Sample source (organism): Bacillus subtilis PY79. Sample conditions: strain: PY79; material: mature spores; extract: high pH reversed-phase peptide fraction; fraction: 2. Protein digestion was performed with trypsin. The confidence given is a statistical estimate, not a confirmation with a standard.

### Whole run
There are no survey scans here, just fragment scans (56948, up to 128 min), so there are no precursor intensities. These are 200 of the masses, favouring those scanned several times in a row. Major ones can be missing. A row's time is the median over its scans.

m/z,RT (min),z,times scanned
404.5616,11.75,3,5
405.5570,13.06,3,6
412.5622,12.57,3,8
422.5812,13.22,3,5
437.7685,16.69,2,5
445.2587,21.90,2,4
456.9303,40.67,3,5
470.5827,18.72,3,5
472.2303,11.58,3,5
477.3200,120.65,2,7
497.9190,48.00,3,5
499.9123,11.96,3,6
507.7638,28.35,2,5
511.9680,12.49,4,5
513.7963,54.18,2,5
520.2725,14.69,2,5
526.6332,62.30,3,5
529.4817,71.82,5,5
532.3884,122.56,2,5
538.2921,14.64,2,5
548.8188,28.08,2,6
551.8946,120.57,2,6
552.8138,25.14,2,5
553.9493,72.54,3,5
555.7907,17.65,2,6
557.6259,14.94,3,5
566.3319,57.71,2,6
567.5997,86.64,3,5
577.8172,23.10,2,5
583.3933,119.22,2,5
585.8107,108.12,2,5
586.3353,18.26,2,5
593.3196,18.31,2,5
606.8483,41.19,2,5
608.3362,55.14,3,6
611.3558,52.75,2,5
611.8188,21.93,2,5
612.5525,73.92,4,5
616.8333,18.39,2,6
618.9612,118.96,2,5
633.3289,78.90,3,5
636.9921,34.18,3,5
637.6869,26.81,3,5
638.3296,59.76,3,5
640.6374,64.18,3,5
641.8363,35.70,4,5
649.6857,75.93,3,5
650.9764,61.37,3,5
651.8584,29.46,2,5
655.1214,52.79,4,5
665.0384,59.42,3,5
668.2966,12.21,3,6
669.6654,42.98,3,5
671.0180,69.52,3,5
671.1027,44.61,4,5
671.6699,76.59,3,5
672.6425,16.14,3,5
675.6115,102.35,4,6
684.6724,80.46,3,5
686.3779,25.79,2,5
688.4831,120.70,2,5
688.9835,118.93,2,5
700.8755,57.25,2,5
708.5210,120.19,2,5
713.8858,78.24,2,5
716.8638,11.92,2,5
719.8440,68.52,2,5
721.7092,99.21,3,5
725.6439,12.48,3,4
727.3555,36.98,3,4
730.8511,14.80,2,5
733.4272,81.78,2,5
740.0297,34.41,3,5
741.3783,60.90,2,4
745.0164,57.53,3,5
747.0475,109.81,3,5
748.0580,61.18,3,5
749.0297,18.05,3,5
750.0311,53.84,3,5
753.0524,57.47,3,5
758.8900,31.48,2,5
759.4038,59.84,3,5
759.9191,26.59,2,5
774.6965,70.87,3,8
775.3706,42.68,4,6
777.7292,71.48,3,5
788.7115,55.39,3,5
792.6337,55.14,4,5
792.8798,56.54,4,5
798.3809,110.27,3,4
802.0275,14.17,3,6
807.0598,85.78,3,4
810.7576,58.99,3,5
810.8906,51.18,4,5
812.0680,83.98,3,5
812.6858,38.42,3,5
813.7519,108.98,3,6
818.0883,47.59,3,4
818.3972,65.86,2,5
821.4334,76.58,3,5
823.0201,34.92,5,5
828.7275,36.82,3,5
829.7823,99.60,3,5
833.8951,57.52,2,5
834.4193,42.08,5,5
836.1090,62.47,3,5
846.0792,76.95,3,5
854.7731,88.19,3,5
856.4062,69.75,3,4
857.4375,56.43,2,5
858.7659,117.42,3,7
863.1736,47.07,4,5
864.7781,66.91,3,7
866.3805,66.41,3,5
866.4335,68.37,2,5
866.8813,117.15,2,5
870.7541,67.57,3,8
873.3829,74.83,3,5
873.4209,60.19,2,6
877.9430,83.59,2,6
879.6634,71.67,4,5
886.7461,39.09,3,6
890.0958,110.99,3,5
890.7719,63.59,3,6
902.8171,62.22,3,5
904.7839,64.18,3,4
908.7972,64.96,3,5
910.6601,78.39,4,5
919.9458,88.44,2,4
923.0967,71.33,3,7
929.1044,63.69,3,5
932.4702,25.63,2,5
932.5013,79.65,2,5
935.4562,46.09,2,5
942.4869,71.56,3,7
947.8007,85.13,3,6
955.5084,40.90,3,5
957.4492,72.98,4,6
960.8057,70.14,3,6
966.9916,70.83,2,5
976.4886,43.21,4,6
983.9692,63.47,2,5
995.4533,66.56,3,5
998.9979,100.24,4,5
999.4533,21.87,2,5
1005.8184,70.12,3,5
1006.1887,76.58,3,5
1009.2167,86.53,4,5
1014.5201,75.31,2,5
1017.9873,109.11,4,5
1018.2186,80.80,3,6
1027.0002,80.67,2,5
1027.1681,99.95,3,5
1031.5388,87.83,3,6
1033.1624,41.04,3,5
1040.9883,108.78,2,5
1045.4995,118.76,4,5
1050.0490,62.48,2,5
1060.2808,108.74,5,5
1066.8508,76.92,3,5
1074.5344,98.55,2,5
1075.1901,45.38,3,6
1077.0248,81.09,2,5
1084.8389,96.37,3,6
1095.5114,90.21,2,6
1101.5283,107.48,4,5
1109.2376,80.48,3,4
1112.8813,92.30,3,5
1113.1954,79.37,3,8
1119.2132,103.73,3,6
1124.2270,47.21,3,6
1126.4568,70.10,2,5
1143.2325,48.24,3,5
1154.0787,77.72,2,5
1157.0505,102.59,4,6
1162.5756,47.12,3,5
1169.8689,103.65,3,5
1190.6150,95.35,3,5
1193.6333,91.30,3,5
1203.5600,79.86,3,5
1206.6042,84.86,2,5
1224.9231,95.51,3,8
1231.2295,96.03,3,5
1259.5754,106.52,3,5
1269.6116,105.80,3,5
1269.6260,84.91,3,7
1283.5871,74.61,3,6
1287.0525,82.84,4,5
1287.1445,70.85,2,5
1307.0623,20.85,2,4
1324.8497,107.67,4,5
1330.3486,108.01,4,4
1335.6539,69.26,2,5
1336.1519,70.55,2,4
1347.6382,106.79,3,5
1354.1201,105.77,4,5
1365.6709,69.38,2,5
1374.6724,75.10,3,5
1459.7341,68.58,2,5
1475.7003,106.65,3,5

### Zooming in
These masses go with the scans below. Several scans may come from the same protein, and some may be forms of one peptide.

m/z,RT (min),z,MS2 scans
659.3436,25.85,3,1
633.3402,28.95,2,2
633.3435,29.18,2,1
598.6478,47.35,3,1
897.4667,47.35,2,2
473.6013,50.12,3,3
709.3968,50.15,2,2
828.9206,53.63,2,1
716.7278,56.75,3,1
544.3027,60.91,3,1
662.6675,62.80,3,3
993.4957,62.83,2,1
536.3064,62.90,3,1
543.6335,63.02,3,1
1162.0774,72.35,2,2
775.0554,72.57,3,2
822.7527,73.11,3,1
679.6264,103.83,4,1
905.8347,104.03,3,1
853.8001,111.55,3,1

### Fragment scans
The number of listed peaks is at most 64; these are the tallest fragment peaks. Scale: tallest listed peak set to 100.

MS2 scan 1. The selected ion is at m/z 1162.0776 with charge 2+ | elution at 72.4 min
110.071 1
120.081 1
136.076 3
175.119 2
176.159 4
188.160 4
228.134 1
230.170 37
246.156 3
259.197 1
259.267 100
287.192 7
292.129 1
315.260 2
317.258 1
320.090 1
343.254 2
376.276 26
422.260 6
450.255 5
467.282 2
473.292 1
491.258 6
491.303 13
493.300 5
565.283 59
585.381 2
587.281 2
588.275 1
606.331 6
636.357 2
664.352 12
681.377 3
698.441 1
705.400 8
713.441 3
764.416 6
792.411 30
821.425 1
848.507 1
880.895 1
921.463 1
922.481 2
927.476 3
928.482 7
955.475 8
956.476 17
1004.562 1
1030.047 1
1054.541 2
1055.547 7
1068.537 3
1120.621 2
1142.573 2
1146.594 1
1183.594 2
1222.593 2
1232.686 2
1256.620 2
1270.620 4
Peptide call: [+229.1629]-GYDVQYVSNFTDVDDK[+229.1629] (firm)
From: Cysteine--tRNA ligase (cysS, Q06752)
Fragment ions: 376.276 [y1]; 491.303 [y2]; 606.331 [y3]; 705.400 [y4]; 1068.537 [y7]; 287.192 [b1]; 450.255 [b2]; 565.283 [b3]; 664.352 [b4]; 792.411 [b5]; 955.475 [b6]; 1054.541 [b7]; 473.292 [y2-H2O]; 259.197 [a1]; 422.260 [a2]; 636.357 [a4]; 764.416 [a5]; 927.476 [a6]; 228.134 [internal-VQ]; 292.129 [internal-QY]; 120.081 [imm(F)]; 136.076 [imm(Y)]; 230.170 [tag ion]

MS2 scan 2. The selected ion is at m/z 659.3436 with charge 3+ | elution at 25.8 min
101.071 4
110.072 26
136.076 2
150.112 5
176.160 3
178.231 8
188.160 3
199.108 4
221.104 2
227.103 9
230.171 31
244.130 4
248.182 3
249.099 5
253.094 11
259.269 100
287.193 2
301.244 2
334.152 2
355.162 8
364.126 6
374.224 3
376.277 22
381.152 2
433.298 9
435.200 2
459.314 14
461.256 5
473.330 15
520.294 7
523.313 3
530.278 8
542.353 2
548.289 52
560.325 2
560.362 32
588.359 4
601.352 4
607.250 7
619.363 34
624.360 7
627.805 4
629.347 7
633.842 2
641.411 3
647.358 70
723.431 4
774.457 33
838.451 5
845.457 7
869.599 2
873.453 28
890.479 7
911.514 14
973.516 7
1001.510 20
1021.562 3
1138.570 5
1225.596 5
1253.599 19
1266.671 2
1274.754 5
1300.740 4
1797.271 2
Peptide call: [+229.1629]-GSSSVPEQHDVTM[+15.9949]K[+229.1629] (firm)
From: Spore protein YabP (yabP, P37558)
Fragment ions: 376.277 [y1]; 523.313 [y2]; 624.360 [y3]; 723.431 [y4]; 838.451 [y5]; 287.193 [b1]; 374.224 [b2]; 461.256 [b3]; 548.289 [b4]; 647.358 [b5]; 873.453 [b7]; 1001.510 [b8]; 1138.570 [b9]; 1253.599 [b10]; 459.314 [y2-CH4SO]; 560.362 [y3-CH4SO]; 774.457 [y5-CH4SO]; 911.514 [y6-CH4SO]; 530.278 [b4-H2O]; 629.347 [b5-H2O]; 520.294 [a4]; 619.363 [a5]; 845.457 [a7]; 973.516 [a8]; 1225.596 [a10]; 355.162 [internal-PEQ]; 381.152 [internal-QHD]; 607.250 [internal-PEQHD]; 101.071 [imm(Q)]; 110.072 [imm(H)]; 230.171 [tag ion]

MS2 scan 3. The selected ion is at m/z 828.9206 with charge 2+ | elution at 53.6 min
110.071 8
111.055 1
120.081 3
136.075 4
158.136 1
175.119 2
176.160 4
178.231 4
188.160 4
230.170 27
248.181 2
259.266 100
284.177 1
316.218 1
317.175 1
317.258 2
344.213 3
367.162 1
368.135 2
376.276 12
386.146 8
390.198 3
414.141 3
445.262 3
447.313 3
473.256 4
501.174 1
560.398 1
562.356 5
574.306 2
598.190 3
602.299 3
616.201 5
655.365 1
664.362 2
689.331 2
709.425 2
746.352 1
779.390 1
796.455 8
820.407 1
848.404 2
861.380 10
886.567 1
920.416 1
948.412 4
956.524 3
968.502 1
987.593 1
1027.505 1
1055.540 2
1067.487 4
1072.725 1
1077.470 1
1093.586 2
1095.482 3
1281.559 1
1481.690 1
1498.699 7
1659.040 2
Peptide call: [+229.1629]-NEESGDSFWK[+229.1629] (firm)
From: Uncharacterized transporter YwkB (ywkB, P45869)
Fragment ions: 376.276 [y1]; 562.356 [y2]; 709.425 [y3]; 796.455 [y4]; 968.502 [y6]; 1055.540 [y7]; 344.213 [b1]; 473.256 [b2]; 602.299 [b3]; 689.331 [b4]; 746.352 [b5]; 861.380 [b6]; 948.412 [b7]; 1095.482 [b8]; 1281.559 [b9]; 1077.470 [b8-H2O]; 316.218 [a1]; 445.262 [a2]; 574.306 [a3]; 920.416 [a7]; 1067.487 [a8]; 820.407 [precursor-NH3++]; 120.081 [imm(F)]; 230.170 [tag ion]

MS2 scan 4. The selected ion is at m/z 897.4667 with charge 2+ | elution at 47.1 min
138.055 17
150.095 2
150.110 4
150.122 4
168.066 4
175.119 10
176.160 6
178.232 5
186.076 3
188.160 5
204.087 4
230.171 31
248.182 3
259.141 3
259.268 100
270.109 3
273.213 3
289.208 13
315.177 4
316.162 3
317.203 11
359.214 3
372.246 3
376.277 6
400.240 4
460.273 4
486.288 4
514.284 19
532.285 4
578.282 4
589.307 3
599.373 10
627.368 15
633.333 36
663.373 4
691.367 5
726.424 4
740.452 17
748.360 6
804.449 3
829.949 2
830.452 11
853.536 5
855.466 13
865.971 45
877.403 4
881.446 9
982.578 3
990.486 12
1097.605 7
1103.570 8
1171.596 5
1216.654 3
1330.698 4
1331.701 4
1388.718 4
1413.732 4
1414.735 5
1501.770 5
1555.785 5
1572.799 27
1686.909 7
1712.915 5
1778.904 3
Peptide call: [+229.1629]-SM[+15.9949]NIILEDTAQGTR (firm)
From: Cysteine--tRNA ligase (cysS, Q06752)
Fragment ions: 175.119 [y1]; 532.285 [y5]; 633.333 [y6]; 748.360 [y7]; 877.403 [y8]; 990.486 [y9]; 1103.570 [y10]; 1216.654 [y11]; 1330.698 [y12]; 317.203 [b1]; 578.282 [b3]; 691.367 [b4]; 804.449 [b5]; 259.141 [y2-NH3]; 315.177 [y3-H2O]; 316.162 [y3-NH3]; 1413.732 [y13-CH4SO]; 400.240 [b2-CH4SO]; 514.284 [b3-CH4SO]; 627.368 [b4-CH4SO]; 740.452 [b5-CH4SO]; 853.536 [b6-CH4SO]; 982.578 [b7-CH4SO]; 1097.605 [b8-CH4SO]; 289.208 [a1]; 663.373 [a4]; 230.171 [tag ion]; 1331.701 [y12 iso1]; 1414.735 [y13-CH4SO iso1]

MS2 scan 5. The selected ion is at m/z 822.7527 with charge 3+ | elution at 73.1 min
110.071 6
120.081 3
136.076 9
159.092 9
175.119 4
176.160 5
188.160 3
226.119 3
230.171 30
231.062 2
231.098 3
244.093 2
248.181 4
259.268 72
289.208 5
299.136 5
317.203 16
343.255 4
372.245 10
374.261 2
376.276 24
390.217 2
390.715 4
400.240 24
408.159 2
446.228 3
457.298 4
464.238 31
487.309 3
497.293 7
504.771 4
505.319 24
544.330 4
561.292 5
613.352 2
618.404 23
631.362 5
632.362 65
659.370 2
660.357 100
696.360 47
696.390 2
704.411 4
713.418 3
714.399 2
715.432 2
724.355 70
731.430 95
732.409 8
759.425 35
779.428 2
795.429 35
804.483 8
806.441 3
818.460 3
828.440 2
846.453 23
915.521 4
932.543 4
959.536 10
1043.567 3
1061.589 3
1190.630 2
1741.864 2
Peptide call: [+229.1629]-LNSSTNLTEDDDQWLEK[+229.1629] (firm)
From: Cysteine--tRNA ligase (cysS, Q06752)
Fragment ions: 376.276 [y1]; 505.319 [y2]; 618.404 [y3]; 804.483 [y4]; 932.543 [y5]; 343.255 [b1]; 457.298 [b2]; 544.330 [b3]; 631.362 [b4]; 732.409 [b5]; 846.453 [b6]; 959.536 [b7]; 487.309 [y2-H2O]; 915.521 [y5-NH3]; 613.352 [b4-H2O]; 714.399 [b5-H2O]; 828.440 [b6-H2O]; 1043.567 [b8-NH3]; 704.411 [a5]; 818.460 [a6]; 159.092 [imm(W)]; 230.171 [tag ion]

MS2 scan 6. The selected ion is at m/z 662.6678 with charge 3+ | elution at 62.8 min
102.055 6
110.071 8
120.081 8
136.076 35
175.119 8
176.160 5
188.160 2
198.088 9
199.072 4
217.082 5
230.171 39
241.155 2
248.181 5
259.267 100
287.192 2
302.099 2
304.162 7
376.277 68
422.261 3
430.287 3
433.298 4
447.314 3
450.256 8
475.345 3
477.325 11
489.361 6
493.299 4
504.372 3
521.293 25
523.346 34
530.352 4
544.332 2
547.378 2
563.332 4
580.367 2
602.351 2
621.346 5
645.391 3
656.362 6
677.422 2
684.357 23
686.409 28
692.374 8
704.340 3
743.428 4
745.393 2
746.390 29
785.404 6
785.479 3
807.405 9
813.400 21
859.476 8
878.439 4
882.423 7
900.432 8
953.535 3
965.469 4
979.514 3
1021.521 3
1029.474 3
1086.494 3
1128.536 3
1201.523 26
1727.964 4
Peptide call: [+229.1629]-GYAYESEGDVYFK[+229.1629] (firm)
From: Cysteine--tRNA ligase (cysS, Q06752)
Fragment ions: 376.277 [y1]; 523.346 [y2]; 686.409 [y3]; 785.479 [y4]; 287.192 [b1]; 450.256 [b2]; 521.293 [b3]; 684.357 [b4]; 813.400 [b5]; 900.432 [b6]; 1029.474 [b7]; 1086.494 [b8]; 1201.523 [b9]; 882.423 [b6-H2O]; 422.261 [a2]; 493.299 [a3]; 656.362 [a4]; 785.404 [a5]; 199.072 [internal-ES-H2O]; 217.082 [internal-ES]; 302.099 [internal-EGD]; 102.055 [imm(E)]; 120.081 [imm(F)]; 136.076 [imm(Y)]; 230.171 [tag ion]

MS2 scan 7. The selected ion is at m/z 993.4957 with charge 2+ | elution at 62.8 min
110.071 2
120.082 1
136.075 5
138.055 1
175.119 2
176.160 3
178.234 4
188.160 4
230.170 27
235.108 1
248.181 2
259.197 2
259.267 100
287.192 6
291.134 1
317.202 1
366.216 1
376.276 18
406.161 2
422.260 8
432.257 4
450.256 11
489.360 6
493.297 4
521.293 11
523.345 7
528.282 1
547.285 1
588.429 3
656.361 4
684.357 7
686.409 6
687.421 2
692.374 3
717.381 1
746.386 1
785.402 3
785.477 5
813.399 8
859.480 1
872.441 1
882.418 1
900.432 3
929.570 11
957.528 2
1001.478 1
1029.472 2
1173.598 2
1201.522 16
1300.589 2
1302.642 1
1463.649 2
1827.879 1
Same neutral mass as scan 6, at another charge and at about the same time. Recurring here: scan 6's b5, b6, b7, b9, y1, y2, y3 and y4.
Peptide call: [+229.1629]-GYAYESEGDVYFK[+229.1629] (firm)
From: Cysteine--tRNA ligase (cysS, Q06752)
Fragment ions: 376.276 [y1]; 523.345 [y2]; 686.409 [y3]; 785.477 [y4]; 957.528 [y6]; 1173.598 [y8]; 1302.642 [y9]; 287.192 [b1]; 450.256 [b2]; 521.293 [b3]; 684.357 [b4]; 813.399 [b5]; 900.432 [b6]; 1029.472 [b7]; 1201.522 [b9]; 1300.589 [b10]; 1463.649 [b11]; 882.418 [b6-H2O]; 259.197 [a1]; 422.260 [a2]; 493.297 [a3]; 656.361 [a4]; 785.402 [a5]; 872.441 [a6]; 1001.478 [a7]; 235.108 [internal-YA]; 120.082 [imm(F)]; 136.075 [imm(Y)]; 230.170 [tag ion]

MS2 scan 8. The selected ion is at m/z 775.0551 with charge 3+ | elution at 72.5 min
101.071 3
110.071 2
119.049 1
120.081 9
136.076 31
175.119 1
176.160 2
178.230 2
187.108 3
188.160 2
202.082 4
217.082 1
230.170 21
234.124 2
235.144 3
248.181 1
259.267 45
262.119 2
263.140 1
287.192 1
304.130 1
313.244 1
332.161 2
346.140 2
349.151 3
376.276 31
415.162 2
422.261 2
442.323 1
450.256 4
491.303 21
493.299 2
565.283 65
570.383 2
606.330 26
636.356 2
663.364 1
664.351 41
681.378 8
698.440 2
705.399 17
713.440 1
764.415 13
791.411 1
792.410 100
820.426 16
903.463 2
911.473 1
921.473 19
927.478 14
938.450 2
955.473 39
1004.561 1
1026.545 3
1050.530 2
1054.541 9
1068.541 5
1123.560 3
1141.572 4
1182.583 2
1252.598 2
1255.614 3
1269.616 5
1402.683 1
The same neutral mass as scan 1, in a different charge state and at about the same time. The peaks in common include scan 1's b5, b6, b7, y1, y2, y3, y4 and y7.
Peptide call: [+229.1629]-GYDVQYVSNFTDVDDK[+229.1629] (firm)
From: Cysteine--tRNA ligase (cysS, Q06752)
Fragment ions: 376.276 [y1]; 491.303 [y2]; 606.330 [y3]; 705.399 [y4]; 820.426 [y5]; 921.473 [y6]; 1068.541 [y7]; 1182.583 [y8]; 1269.616 [y9]; 287.192 [b1]; 450.256 [b2]; 565.283 [b3]; 664.351 [b4]; 792.410 [b5]; 955.473 [b6]; 1054.541 [b7]; 1141.572 [b8]; 1255.614 [b9]; 1402.683 [b10]; 903.463 [y6-H2O]; 1050.530 [y7-H2O]; 1252.598 [y9-NH3]; 938.450 [b6-NH3]; 1123.560 [b8-H2O]; 422.261 [a2]; 636.356 [a4]; 764.415 [a5]; 927.478 [a6]; 1026.545 [a7]; 187.108 [internal-VS]; 202.082 [internal-SN]; 217.082 [internal-TD]; 234.124 [internal-NF-CO]; 235.144 [internal-YV-CO]; 262.119 [internal-NF]; 263.140 [internal-YV]; 349.151 [internal-SNF]; 101.071 [imm(Q)]; 120.081 [imm(F)]; 136.076 [imm(Y)]; 230.170 [tag ion]

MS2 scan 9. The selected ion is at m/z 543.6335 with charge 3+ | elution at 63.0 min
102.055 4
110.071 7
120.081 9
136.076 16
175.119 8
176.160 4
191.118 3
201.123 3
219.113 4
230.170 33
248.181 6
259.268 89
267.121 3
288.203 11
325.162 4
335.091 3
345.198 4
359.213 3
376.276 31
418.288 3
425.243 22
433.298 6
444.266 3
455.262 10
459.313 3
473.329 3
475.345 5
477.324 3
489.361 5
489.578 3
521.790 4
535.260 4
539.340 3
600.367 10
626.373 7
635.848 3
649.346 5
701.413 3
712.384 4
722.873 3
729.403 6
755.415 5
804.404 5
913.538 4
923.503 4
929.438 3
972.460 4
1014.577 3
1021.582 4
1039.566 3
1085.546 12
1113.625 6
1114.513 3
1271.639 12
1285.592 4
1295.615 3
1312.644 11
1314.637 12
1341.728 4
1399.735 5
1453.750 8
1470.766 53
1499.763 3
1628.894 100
Peptide call: no peptide assigned

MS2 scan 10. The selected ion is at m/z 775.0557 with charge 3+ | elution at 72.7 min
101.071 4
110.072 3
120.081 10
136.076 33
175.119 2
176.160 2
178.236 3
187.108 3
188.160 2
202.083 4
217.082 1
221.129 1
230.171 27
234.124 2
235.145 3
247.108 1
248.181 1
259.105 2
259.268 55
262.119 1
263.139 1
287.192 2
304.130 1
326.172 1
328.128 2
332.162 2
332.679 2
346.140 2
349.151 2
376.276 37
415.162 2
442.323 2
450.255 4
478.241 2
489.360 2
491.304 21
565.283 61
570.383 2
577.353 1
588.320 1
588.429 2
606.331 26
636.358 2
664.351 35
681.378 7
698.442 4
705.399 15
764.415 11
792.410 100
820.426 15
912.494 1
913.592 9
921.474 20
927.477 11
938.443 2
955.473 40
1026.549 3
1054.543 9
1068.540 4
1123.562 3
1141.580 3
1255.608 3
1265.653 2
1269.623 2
The same precursor as scan 8 and at about the same time. Recurring here: that scan's y1, y2, y3, y4, y5, y6, y7 and y9.
Peptide call: [+229.1629]-GYDVQYVSNFTDVDDK[+229.1629] (firm)
From: Cysteine--tRNA ligase (cysS, Q06752)
Fragment ions: 376.276 [y1]; 491.304 [y2]; 606.331 [y3]; 705.399 [y4]; 820.426 [y5]; 921.474 [y6]; 1068.540 [y7]; 1269.623 [y9]; 287.192 [b1]; 450.255 [b2]; 565.283 [b3]; 664.351 [b4]; 792.410 [b5]; 955.473 [b6]; 1054.543 [b7]; 1141.580 [b8]; 1255.608 [b9]; 588.320 [y3-H2O]; 938.443 [b6-NH3]; 1123.562 [b8-H2O]; 636.358 [a4]; 764.415 [a5]; 927.477 [a6]; 1026.549 [a7]; 187.108 [internal-VS]; 202.083 [internal-SN]; 217.082 [internal-TD]; 234.124 [internal-NF-CO]; 235.145 [internal-YV-CO]; 262.119 [internal-NF]; 263.139 [internal-YV]; 349.151 [internal-SNF]; 101.071 [imm(Q)]; 120.081 [imm(F)]; 136.076 [imm(Y)]; 230.171 [tag ion]

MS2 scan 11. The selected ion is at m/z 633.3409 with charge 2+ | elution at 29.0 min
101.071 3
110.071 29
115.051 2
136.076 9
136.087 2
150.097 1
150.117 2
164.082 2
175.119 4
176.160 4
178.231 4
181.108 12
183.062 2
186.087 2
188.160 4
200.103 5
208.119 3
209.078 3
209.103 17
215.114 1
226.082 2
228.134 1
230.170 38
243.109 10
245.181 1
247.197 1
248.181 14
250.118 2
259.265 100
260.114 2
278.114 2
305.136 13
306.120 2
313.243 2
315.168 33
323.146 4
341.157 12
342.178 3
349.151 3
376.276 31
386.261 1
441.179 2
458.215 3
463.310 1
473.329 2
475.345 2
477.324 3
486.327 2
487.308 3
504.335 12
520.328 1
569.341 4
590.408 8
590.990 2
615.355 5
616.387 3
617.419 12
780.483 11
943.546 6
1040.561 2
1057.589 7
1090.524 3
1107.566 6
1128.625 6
Peptide call: HANYYLQK[+229.1629] (good)
From: Cysteine--tRNA ligase (cysS, Q06752)
Fragment ions: 376.276 [y1]; 504.335 [y2]; 617.419 [y3]; 780.483 [y4]; 943.546 [y5]; 1057.589 [y6]; 1128.625 [y7]; 209.103 [b2]; 323.146 [b3]; 486.327 [y2-H2O]; 487.308 [y2-NH3]; 1040.561 [y6-NH3]; 305.136 [b3-H2O]; 306.120 [b3-NH3]; 181.108 [a2]; 349.151 [internal-ANY]; 441.179 [internal-NYY]; 101.071 [imm(Q)]; 110.071 [imm(H)]; 136.076 [imm(Y)]; 230.170 [tag ion]

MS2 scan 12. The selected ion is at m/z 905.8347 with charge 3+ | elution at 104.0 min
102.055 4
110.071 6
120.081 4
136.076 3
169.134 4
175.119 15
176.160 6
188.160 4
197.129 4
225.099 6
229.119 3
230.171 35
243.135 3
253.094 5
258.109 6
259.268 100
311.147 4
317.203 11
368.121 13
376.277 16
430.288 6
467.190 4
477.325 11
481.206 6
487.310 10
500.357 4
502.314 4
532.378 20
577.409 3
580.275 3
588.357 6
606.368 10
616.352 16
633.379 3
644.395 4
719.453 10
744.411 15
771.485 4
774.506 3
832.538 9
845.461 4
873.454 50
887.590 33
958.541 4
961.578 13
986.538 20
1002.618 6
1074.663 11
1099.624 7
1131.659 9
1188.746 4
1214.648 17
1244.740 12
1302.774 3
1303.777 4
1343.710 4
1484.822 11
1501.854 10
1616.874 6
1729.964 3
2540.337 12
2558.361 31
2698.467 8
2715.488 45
Peptide call: [+229.1629]-SLGEQELLDQEIEDLIEK[+229.1629]R (firm)
From: Cysteine--tRNA ligase (cysS, Q06752)
Fragment ions: 175.119 [y1]; 532.378 [y2]; 774.506 [y4]; 887.590 [y5]; 1002.618 [y6]; 1131.659 [y7]; 1244.740 [y8]; 1501.854 [y10]; 1616.874 [y11]; 1729.964 [y12]; 317.203 [b1]; 430.288 [b2]; 487.310 [b3]; 616.352 [b4]; 744.411 [b5]; 873.454 [b6]; 986.538 [b7]; 1099.624 [b8]; 1214.648 [b9]; 644.395 [y3-NH3]; 1484.822 [y10-NH3]; 588.357 [a4]; 845.461 [a6]; 958.541 [a7]; 2715.488 [precursor]; 102.055 [imm(E)]; 230.171 [tag ion]

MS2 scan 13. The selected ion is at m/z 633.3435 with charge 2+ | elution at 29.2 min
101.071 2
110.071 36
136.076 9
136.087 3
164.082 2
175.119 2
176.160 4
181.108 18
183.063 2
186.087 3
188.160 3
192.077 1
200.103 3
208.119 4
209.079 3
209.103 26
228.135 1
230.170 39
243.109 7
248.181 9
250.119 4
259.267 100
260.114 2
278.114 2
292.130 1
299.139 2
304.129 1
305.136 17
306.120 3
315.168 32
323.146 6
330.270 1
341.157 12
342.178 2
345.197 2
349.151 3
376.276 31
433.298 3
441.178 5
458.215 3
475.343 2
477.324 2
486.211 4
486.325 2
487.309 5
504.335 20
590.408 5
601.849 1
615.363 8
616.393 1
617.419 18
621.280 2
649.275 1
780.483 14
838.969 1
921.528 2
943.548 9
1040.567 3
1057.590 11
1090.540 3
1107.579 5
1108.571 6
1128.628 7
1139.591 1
Same precursor as scan 11 and at about the same time. Recurring here: that scan's b3, y1, y2, y3, y4, y5, y6 and y7.
Peptide call: HANYYLQK[+229.1629] (firm)
From: Cysteine--tRNA ligase (cysS, Q06752)
Fragment ions: 376.276 [y1]; 504.335 [y2]; 617.419 [y3]; 780.483 [y4]; 943.548 [y5]; 1057.590 [y6]; 1128.628 [y7]; 209.103 [b2]; 323.146 [b3]; 486.211 [b4]; 649.275 [b5]; 486.325 [y2-H2O]; 487.309 [y2-NH3]; 1040.567 [y6-NH3]; 305.136 [b3-H2O]; 306.120 [b3-NH3]; 181.108 [a2]; 458.215 [a4]; 621.280 [a5]; 186.087 [internal-AN]; 250.119 [internal-NY-CO]; 278.114 [internal-NY]; 349.151 [internal-ANY]; 441.178 [internal-NYY]; 101.071 [imm(Q)]; 110.071 [imm(H)]; 136.076 [imm(Y)]; 230.170 [tag ion]

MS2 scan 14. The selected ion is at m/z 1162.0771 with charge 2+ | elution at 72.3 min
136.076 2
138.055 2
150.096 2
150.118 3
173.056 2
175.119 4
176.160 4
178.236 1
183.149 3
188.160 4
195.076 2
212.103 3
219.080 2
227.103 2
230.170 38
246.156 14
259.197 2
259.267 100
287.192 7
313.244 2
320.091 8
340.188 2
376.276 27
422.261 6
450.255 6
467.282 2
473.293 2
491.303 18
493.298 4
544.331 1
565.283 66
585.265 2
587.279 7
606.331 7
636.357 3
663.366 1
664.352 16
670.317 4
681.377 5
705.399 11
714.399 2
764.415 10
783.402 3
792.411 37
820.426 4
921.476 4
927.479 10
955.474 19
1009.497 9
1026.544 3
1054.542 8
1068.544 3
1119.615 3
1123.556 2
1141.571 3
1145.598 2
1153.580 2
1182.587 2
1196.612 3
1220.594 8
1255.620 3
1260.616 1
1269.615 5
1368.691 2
The same precursor as scan 1 and at about the same time. The peaks in common include that scan's b5, b6, b7, y1, y2, y3, y4 and y7.
Peptide call: [+229.1629]-GYDVQYVSNFTDVDDK[+229.1629] (firm)
From: Cysteine--tRNA ligase (cysS, Q06752)
Fragment ions: 376.276 [y1]; 491.303 [y2]; 606.331 [y3]; 705.399 [y4]; 820.426 [y5]; 921.476 [y6]; 1068.544 [y7]; 1182.587 [y8]; 1269.615 [y9]; 1368.691 [y10]; 287.192 [b1]; 450.255 [b2]; 565.283 [b3]; 664.352 [b4]; 792.411 [b5]; 955.474 [b6]; 1054.542 [b7]; 1141.571 [b8]; 1255.620 [b9]; 473.293 [y2-H2O]; 1123.556 [b8-H2O]; 259.197 [a1]; 422.261 [a2]; 636.357 [a4]; 764.415 [a5]; 927.479 [a6]; 1026.544 [a7]; 136.076 [imm(Y)]; 230.170 [tag ion]

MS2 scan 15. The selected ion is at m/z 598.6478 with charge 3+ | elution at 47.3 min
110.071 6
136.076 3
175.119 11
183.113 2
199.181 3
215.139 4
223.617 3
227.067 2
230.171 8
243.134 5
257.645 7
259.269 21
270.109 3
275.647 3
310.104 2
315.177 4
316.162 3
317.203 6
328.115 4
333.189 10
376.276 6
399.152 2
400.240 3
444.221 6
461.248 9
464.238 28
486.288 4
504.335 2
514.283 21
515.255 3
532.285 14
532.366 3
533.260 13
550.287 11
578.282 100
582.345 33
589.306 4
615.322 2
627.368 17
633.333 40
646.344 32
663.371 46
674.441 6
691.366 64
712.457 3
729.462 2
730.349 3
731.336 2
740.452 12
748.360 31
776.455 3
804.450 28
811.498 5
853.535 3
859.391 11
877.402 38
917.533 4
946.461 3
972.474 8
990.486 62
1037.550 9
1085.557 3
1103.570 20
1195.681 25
The same neutral mass as scan 4, at another charge and at about the same time. Shared peaks include that scan's b5, y1, y5, y6, y7, y8, y9 and y10.
Peptide call: [+229.1629]-SM[+15.9949]NIILEDTAQGTR (firm)
From: Cysteine--tRNA ligase (cysS, Q06752)
Fragment ions: 175.119 [y1]; 333.189 [y3]; 461.248 [y4]; 532.285 [y5]; 633.333 [y6]; 748.360 [y7]; 877.402 [y8]; 990.486 [y9]; 1103.570 [y10]; 317.203 [b1]; 464.238 [b2]; 578.282 [b3]; 691.366 [b4]; 804.450 [b5]; 917.533 [b6]; 315.177 [y3-H2O]; 316.162 [y3-NH3]; 444.221 [y4-NH3]; 515.255 [y5-NH3]; 615.322 [y6-H2O]; 730.349 [y7-H2O]; 731.336 [y7-NH3]; 859.391 [y8-H2O]; 972.474 [y9-H2O]; 1085.557 [y10-H2O]; 400.240 [b2-CH4SO]; 514.283 [b3-CH4SO]; 627.368 [b4-CH4SO]; 740.452 [b5-CH4SO]; 853.535 [b6-CH4SO]; 550.287 [a3]; 663.371 [a4]; 776.455 [a5]; 215.139 [internal-LE-CO]; 243.134 [internal-LE]; 230.171 [tag ion]

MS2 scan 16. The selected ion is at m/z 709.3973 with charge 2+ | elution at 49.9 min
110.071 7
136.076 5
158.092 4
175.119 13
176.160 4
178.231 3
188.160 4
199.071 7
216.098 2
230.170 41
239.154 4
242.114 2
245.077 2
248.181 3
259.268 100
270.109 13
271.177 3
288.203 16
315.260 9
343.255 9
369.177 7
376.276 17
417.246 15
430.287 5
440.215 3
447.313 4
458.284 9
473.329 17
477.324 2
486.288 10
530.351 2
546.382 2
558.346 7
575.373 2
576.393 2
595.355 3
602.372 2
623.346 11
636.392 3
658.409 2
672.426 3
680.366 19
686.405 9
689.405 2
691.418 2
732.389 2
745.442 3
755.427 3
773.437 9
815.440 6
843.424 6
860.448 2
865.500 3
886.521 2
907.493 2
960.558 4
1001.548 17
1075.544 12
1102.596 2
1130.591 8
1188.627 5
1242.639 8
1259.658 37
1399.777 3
Peptide call: [+229.1629]-LSQQSIDELR (firm)
From: Cysteine--tRNA ligase (cysS, Q06752)
Fragment ions: 175.119 [y1]; 288.203 [y2]; 417.246 [y3]; 732.389 [y6]; 860.448 [y7]; 1075.544 [y9]; 343.255 [b1]; 430.287 [b2]; 558.346 [b3]; 686.405 [b4]; 773.437 [b5]; 886.521 [b6]; 1001.548 [b7]; 1130.591 [b8]; 158.092 [y1-NH3]; 271.177 [y2-NH3]; 843.424 [y7-NH3]; 755.427 [b5-H2O]; 315.260 [a1]; 530.351 [a3]; 658.409 [a4]; 745.442 [a5]; 1102.596 [a8]; 230.170 [tag ion]

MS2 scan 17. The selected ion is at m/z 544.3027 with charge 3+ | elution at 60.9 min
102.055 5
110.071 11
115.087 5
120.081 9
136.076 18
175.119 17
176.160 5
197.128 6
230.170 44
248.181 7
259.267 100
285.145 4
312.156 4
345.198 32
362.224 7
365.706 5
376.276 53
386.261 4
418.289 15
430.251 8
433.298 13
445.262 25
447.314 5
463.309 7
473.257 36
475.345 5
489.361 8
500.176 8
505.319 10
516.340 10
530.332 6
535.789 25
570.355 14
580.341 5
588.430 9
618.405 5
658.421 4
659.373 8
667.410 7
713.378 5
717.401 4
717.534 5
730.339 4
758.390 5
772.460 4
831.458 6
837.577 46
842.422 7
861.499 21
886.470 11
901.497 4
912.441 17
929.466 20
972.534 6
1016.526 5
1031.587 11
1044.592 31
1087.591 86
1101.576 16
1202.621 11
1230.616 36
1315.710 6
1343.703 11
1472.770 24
Peptide call: [+229.1629]-QTRDELEELLR (good)
From: Protein-arginine-phosphatase (ywlE, P39155)
Fragment ions: 175.119 [y1]; 530.332 [y4]; 659.373 [y5]; 772.460 [y6]; 901.497 [y7]; 1016.526 [y8]; 365.706 [b4++]; 972.534 [b6]; 1101.576 [b7]; 1230.616 [b8]; 1343.703 [b9]; 713.378 [b4-NH3]; 842.422 [b5-NH3]; 1202.621 [a8]; 1315.710 [a9]; 102.055 [imm(E)]; 230.170 [tag ion]

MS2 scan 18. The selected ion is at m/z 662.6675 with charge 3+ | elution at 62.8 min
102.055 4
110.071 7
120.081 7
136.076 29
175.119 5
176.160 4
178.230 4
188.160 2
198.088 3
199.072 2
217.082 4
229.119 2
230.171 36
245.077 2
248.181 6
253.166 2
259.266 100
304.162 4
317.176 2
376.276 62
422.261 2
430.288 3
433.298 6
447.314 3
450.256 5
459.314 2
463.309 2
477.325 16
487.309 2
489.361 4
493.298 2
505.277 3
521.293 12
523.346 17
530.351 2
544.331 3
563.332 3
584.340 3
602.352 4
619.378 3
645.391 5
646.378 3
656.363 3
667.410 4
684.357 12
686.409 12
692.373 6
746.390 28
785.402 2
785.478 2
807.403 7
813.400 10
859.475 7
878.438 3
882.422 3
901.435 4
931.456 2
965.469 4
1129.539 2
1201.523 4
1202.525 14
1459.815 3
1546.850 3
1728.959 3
Same precursor as scan 6 and at about the same time. Shared peaks include scan 6's b3, b4, b5, b9, y1, y2, y3 and y4.
Peptide call: [+229.1629]-GYAYESEGDVYFK[+229.1629] (firm)
From: Cysteine--tRNA ligase (cysS, Q06752)
Fragment ions: 376.276 [y1]; 523.346 [y2]; 686.409 [y3]; 785.478 [y4]; 450.256 [b2]; 521.293 [b3]; 684.357 [b4]; 813.400 [b5]; 1201.523 [b9]; 882.422 [b6-H2O]; 422.261 [a2]; 493.298 [a3]; 656.363 [a4]; 785.402 [a5]; 102.055 [imm(E)]; 120.081 [imm(F)]; 136.076 [imm(Y)]; 230.171 [tag ion]

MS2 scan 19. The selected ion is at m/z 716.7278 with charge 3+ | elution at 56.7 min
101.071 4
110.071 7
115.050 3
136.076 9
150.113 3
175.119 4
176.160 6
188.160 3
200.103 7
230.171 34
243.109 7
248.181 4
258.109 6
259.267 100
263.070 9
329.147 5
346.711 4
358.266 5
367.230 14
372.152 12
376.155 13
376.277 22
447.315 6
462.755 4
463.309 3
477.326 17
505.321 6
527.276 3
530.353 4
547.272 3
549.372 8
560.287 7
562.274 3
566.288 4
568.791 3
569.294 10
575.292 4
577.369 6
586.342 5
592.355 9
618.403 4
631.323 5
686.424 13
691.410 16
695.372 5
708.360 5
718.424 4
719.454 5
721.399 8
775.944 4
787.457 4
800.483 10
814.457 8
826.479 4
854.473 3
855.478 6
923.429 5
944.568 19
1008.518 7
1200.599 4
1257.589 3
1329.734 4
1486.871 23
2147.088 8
Peptide call: [+229.1629]-HPINYSEELLEN[+0.9840]TK[+229.1629] picked at isotope +2 (fair)
From: Cysteine--tRNA ligase (cysS, Q06752), if the peptide is right
Fragment ions: 376.277 [y1]; 477.326 [y2]; 592.355 [y3]; 721.399 [y4]; 367.230 [b1]; 577.369 [b3]; 691.410 [b4]; 854.473 [b5]; 358.266 [y1-H2O]; 549.372 [a3]; 826.479 [a5]; 110.071 [imm(H)]; 136.076 [imm(Y)]; 230.171 [tag ion]; 855.478 [b5 iso1]

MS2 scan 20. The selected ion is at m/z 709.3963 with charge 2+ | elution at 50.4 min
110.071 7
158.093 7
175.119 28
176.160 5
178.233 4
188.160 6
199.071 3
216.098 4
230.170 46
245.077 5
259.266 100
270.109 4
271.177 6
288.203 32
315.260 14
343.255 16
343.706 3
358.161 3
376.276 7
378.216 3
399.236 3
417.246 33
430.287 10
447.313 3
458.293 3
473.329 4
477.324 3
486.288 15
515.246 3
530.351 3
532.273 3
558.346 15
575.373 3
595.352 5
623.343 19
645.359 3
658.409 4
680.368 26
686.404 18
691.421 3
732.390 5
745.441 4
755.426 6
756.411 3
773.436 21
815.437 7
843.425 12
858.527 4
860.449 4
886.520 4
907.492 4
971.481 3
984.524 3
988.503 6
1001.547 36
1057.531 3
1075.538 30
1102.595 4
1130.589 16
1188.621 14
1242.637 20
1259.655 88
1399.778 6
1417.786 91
The same precursor as scan 16. Recurring here: that scan's b7, b8, y1, y2, y3, y6, y7 and y9.
Peptide call: [+229.1629]-LSQQSIDELR (firm)
From: Cysteine--tRNA ligase (cysS, Q06752)
Fragment ions: 175.119 [y1]; 288.203 [y2]; 417.246 [y3]; 532.273 [y4]; 645.359 [y5]; 732.390 [y6]; 860.449 [y7]; 988.503 [y8]; 1075.538 [y9]; 343.255 [b1]; 430.287 [b2]; 558.346 [b3]; 686.404 [b4]; 773.436 [b5]; 886.520 [b6]; 1001.547 [b7]; 1130.589 [b8]; 158.093 [y1-NH3]; 271.177 [y2-NH3]; 399.236 [y3-H2O]; 515.246 [y4-NH3]; 843.425 [y7-NH3]; 971.481 [y8-NH3]; 1057.531 [y9-H2O]; 755.426 [b5-H2O]; 756.411 [b5-NH3]; 984.524 [b7-NH3]; 315.260 [a1]; 530.351 [a3]; 658.409 [a4]; 745.441 [a5]; 858.527 [a6]; 1102.595 [a8]; 1417.786 [precursor]; 358.161 [internal-IDE]; 230.170 [tag ion]

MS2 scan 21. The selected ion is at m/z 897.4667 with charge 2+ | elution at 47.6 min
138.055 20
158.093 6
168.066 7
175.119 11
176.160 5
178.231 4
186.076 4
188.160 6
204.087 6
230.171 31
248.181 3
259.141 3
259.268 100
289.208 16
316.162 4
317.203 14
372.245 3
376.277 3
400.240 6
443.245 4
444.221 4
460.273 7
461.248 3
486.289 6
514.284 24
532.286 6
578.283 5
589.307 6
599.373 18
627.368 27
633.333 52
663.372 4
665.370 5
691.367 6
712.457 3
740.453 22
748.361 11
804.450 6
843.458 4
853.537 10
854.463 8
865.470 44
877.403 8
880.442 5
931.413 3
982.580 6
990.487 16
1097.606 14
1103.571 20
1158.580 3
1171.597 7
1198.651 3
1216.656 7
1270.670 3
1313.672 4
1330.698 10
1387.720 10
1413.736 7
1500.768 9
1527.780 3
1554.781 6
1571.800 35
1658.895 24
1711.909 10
The same precursor as scan 4. Recurring here: scan 4's y5, y6, y7, y8, y9, y10, y11 and y12.
Peptide call: [+229.1629]-SM[+15.9949]NIILEDTAQGTR (firm)
From: Cysteine--tRNA ligase (cysS, Q06752)
Fragment ions: 175.119 [y1]; 461.248 [y4]; 532.286 [y5]; 633.333 [y6]; 748.361 [y7]; 877.403 [y8]; 990.487 [y9]; 1103.571 [y10]; 1216.656 [y11]; 1330.698 [y12]; 317.203 [b1]; 578.283 [b3]; 691.367 [b4]; 804.450 [b5]; 158.093 [y1-NH3]; 259.141 [y2-NH3]; 316.162 [y3-NH3]; 444.221 [y4-NH3]; 1198.651 [y11-H2O]; 1313.672 [y12-NH3]; 1413.736 [y13-CH4SO]; 400.240 [b2-CH4SO]; 514.284 [b3-CH4SO]; 627.368 [b4-CH4SO]; 740.453 [b5-CH4SO]; 853.537 [b6-CH4SO]; 982.580 [b7-CH4SO]; 1097.606 [b8-CH4SO]; 1500.768 [b12-H2O]; 289.208 [a1]; 663.372 [a4]; 865.470 [precursor-CH4SO++]; 230.171 [tag ion]

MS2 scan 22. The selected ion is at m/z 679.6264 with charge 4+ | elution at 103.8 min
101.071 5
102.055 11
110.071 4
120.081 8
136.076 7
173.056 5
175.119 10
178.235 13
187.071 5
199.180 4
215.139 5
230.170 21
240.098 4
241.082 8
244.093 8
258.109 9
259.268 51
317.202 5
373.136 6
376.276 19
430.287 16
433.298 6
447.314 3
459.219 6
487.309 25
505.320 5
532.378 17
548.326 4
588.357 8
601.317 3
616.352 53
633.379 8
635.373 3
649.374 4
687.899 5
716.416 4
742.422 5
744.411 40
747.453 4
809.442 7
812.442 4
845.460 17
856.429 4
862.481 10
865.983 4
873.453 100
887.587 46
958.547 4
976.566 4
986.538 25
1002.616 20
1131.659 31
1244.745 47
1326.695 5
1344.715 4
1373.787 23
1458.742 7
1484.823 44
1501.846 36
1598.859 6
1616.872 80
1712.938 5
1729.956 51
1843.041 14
Same neutral mass as scan 12, in a different charge state and at about the same time. Recurring here: that scan's y2, y5, y6, y7, y8, y10, y11 and y12.
Peptide call: [+229.1629]-SLGEQELLDQEIEDLIEK[+229.1629]R (firm)
From: Cysteine--tRNA ligase (cysS, Q06752)
Fragment ions: 175.119 [y1]; 532.378 [y2]; 887.587 [y5]; 1002.616 [y6]; 1131.659 [y7]; 1244.745 [y8]; 1373.787 [y9]; 1501.846 [y10]; 1616.872 [y11]; 1729.956 [y12]; 1843.041 [y13]; 317.202 [b1]; 430.287 [b2]; 487.309 [b3]; 616.352 [b4]; 744.411 [b5]; 873.453 [b6]; 986.538 [b7]; 1484.823 [y10-NH3]; 742.422 [y10-H2O++]; 1598.859 [y11-H2O]; 1712.938 [y12-NH3]; 856.429 [b6-NH3]; 588.357 [a4]; 716.416 [a5]; 845.460 [a6]; 958.547 [a7]; 187.071 [internal-GE]; 240.098 [internal-EQ-H2O]; 244.093 [internal-DQ]; 258.109 [internal-EQ]; 373.136 [internal-DQE]; 101.071 [imm(Q)]; 102.055 [imm(E)]; 230.170 [tag ion]

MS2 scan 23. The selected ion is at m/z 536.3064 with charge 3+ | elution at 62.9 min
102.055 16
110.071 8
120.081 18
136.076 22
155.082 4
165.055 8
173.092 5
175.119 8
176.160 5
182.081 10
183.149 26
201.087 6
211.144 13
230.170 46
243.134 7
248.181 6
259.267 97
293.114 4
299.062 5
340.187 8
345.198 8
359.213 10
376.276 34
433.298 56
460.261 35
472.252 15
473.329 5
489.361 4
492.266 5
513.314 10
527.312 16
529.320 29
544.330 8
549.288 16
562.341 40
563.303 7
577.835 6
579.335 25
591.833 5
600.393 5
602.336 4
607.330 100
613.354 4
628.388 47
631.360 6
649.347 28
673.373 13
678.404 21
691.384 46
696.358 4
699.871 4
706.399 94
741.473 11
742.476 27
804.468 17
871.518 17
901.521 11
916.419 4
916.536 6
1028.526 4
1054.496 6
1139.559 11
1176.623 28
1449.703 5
Peptide call: [+229.1629]-ETFVPLEEGK[+229.1629] (firm)
From: Cysteine--tRNA ligase (cysS, Q06752)
Fragment ions: 376.276 [y1]; 433.298 [y2]; 562.341 [y3]; 691.384 [y4]; 804.468 [y5]; 901.521 [y6]; 359.213 [b1]; 460.261 [b2]; 607.330 [b3]; 706.399 [b4]; 916.536 [b6]; 544.330 [y3-H2O]; 673.373 [y4-H2O]; 579.335 [a3]; 678.404 [a4]; 183.149 [internal-PL-CO]; 211.144 [internal-PL]; 243.134 [internal-LE]; 340.187 [internal-PLE]; 102.055 [imm(E)]; 120.081 [imm(F)]; 230.170 [tag ion]

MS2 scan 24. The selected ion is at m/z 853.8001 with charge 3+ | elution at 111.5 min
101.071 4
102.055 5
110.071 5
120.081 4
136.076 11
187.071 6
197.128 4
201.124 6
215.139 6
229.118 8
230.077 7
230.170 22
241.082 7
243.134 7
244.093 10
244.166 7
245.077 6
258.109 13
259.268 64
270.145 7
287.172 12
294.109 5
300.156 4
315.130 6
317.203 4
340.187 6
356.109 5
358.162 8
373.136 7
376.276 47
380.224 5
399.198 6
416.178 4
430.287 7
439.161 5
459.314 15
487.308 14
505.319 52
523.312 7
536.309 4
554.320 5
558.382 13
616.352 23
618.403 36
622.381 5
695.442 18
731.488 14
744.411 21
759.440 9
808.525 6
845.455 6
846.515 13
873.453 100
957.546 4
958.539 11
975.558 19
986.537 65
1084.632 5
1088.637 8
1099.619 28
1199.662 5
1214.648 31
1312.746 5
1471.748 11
Against scan 22, this peptide measures about 156.10 Da lighter. Recurring here: scan 22's b1, b2, b3, b4, b5, b6 and b7. Moved by the same mass: that scan's y2 to 376.276 (y1 here), y5 to 731.488 (y4 here), y6 to 846.515 (y5 here), y7 to 975.558 (y6 here), y8 to 1088.637 (y7 here).
Peptide call: [+229.1629]-SLGEQELLDQEIEDLIEK[+229.1629] (firm)
From: Cysteine--tRNA ligase (cysS, Q06752)
Fragment ions: 376.276 [y1]; 505.319 [y2]; 618.403 [y3]; 731.488 [y4]; 846.515 [y5]; 975.558 [y6]; 1088.637 [y7]; 317.203 [b1]; 430.287 [b2]; 487.308 [b3]; 616.352 [b4]; 744.411 [b5]; 873.453 [b6]; 986.537 [b7]; 1099.619 [b8]; 1214.648 [b9]; 1471.748 [b11]; 957.546 [y6-H2O]; 958.539 [y6-NH3]; 536.309 [y7-NH3++]; 459.314 [a3]; 845.455 [a6]; 187.071 [internal-GE]; 201.124 [internal-LD-CO]; 215.139 [internal-EL-CO]; 229.118 [internal-LD]; 243.134 [internal-EL]; 244.093 [internal-DQ]; 245.077 [internal-ED]; 258.109 [internal-EQ]; 300.156 [internal-LGE]; 315.130 [internal-GEQ]; 358.162 [internal-IED]; 373.136 [internal-DQE]; 101.071 [imm(Q)]; 102.055 [imm(E)]; 230.170 [tag ion]

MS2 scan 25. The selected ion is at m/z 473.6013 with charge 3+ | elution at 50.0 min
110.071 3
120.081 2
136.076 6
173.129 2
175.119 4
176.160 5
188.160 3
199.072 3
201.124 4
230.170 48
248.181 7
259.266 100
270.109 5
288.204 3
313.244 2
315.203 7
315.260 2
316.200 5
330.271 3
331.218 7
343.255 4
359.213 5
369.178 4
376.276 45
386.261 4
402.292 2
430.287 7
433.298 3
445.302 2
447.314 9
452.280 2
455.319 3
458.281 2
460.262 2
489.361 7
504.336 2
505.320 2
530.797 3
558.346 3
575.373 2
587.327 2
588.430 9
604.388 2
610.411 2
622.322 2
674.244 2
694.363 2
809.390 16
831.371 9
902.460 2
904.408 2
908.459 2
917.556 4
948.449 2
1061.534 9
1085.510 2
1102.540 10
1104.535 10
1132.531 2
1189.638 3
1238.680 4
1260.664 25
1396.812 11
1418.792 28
Peptide call: [+229.1629]-LSQQSIDELR picked at isotope +1 (speculative); [+229.1629]-EGAAEQDIK[+229.1629] (speculative)
From: Cysteine--tRNA ligase (cysS, Q06752), if the peptide is right
Fragment ions, assuming the first: 175.119 [y1]; 288.204 [y2]; 343.255 [b1]; 430.287 [b2]; 558.346 [b3]; 315.260 [a1]; 402.292 [a2]; 230.170 [tag ion]

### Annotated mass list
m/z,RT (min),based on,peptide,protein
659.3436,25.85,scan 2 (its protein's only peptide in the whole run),[+229.1629]-GSSSVPEQHDVTM[+15.9949]K[+229.1629],yabP (rests on one peptide)
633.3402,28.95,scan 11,HANYYLQK[+229.1629],cysS
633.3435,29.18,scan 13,HANYYLQK[+229.1629],cysS
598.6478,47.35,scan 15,[+229.1629]-SM[+15.9949]NIILEDTAQGTR,cysS
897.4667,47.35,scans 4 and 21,[+229.1629]-SM[+15.9949]NIILEDTAQGTR,cysS
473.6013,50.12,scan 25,[+229.1629]-LSQQSIDELR picked at isotope +1 (only a guess),"cysS, if the peptide is right"
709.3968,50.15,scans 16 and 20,[+229.1629]-LSQQSIDELR,cysS
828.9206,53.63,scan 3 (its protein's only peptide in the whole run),[+229.1629]-NEESGDSFWK[+229.1629],ywkB (rests on one peptide)
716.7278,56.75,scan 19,[+229.1629]-HPINYSEELLEN[+0.9840]TK[+229.1629] picked at isotope +2 (uncertain),"cysS, if the peptide is right"
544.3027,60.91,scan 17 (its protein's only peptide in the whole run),[+229.1629]-QTRDELEELLR,ywlE (rests on one peptide)
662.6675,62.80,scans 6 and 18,[+229.1629]-GYAYESEGDVYFK[+229.1629],cysS
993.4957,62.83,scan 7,[+229.1629]-GYAYESEGDVYFK[+229.1629],cysS
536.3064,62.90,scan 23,[+229.1629]-ETFVPLEEGK[+229.1629],cysS
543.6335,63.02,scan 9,not assigned,-
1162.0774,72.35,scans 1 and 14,[+229.1629]-GYDVQYVSNFTDVDDK[+229.1629],cysS
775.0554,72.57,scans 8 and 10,[+229.1629]-GYDVQYVSNFTDVDDK[+229.1629],cysS
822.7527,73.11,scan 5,[+229.1629]-LNSSTNLTEDDDQWLEK[+229.1629],cysS
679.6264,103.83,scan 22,[+229.1629]-SLGEQELLDQEIEDLIEK[+229.1629]R,cysS
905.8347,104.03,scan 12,[+229.1629]-SLGEQELLDQEIEDLIEK[+229.1629]R,cysS
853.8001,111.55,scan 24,[+229.1629]-SLGEQELLDQEIEDLIEK[+229.1629],cysS

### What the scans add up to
- Scans 1, 4, 5, 6, 7, 8, 10, 11, 12, 13, 14, 15, 16, 18, 20, 21, 22, 23 and 24: 9 peptides of Cysteine--tRNA ligase (cysS, Q06752). These scans cover residues 14-23, 59-74, 133-145, 155-164, 330-346, 377-384, 409-427 and 448-461 of its 466 residues. Scans 19 and 25 may belong here too.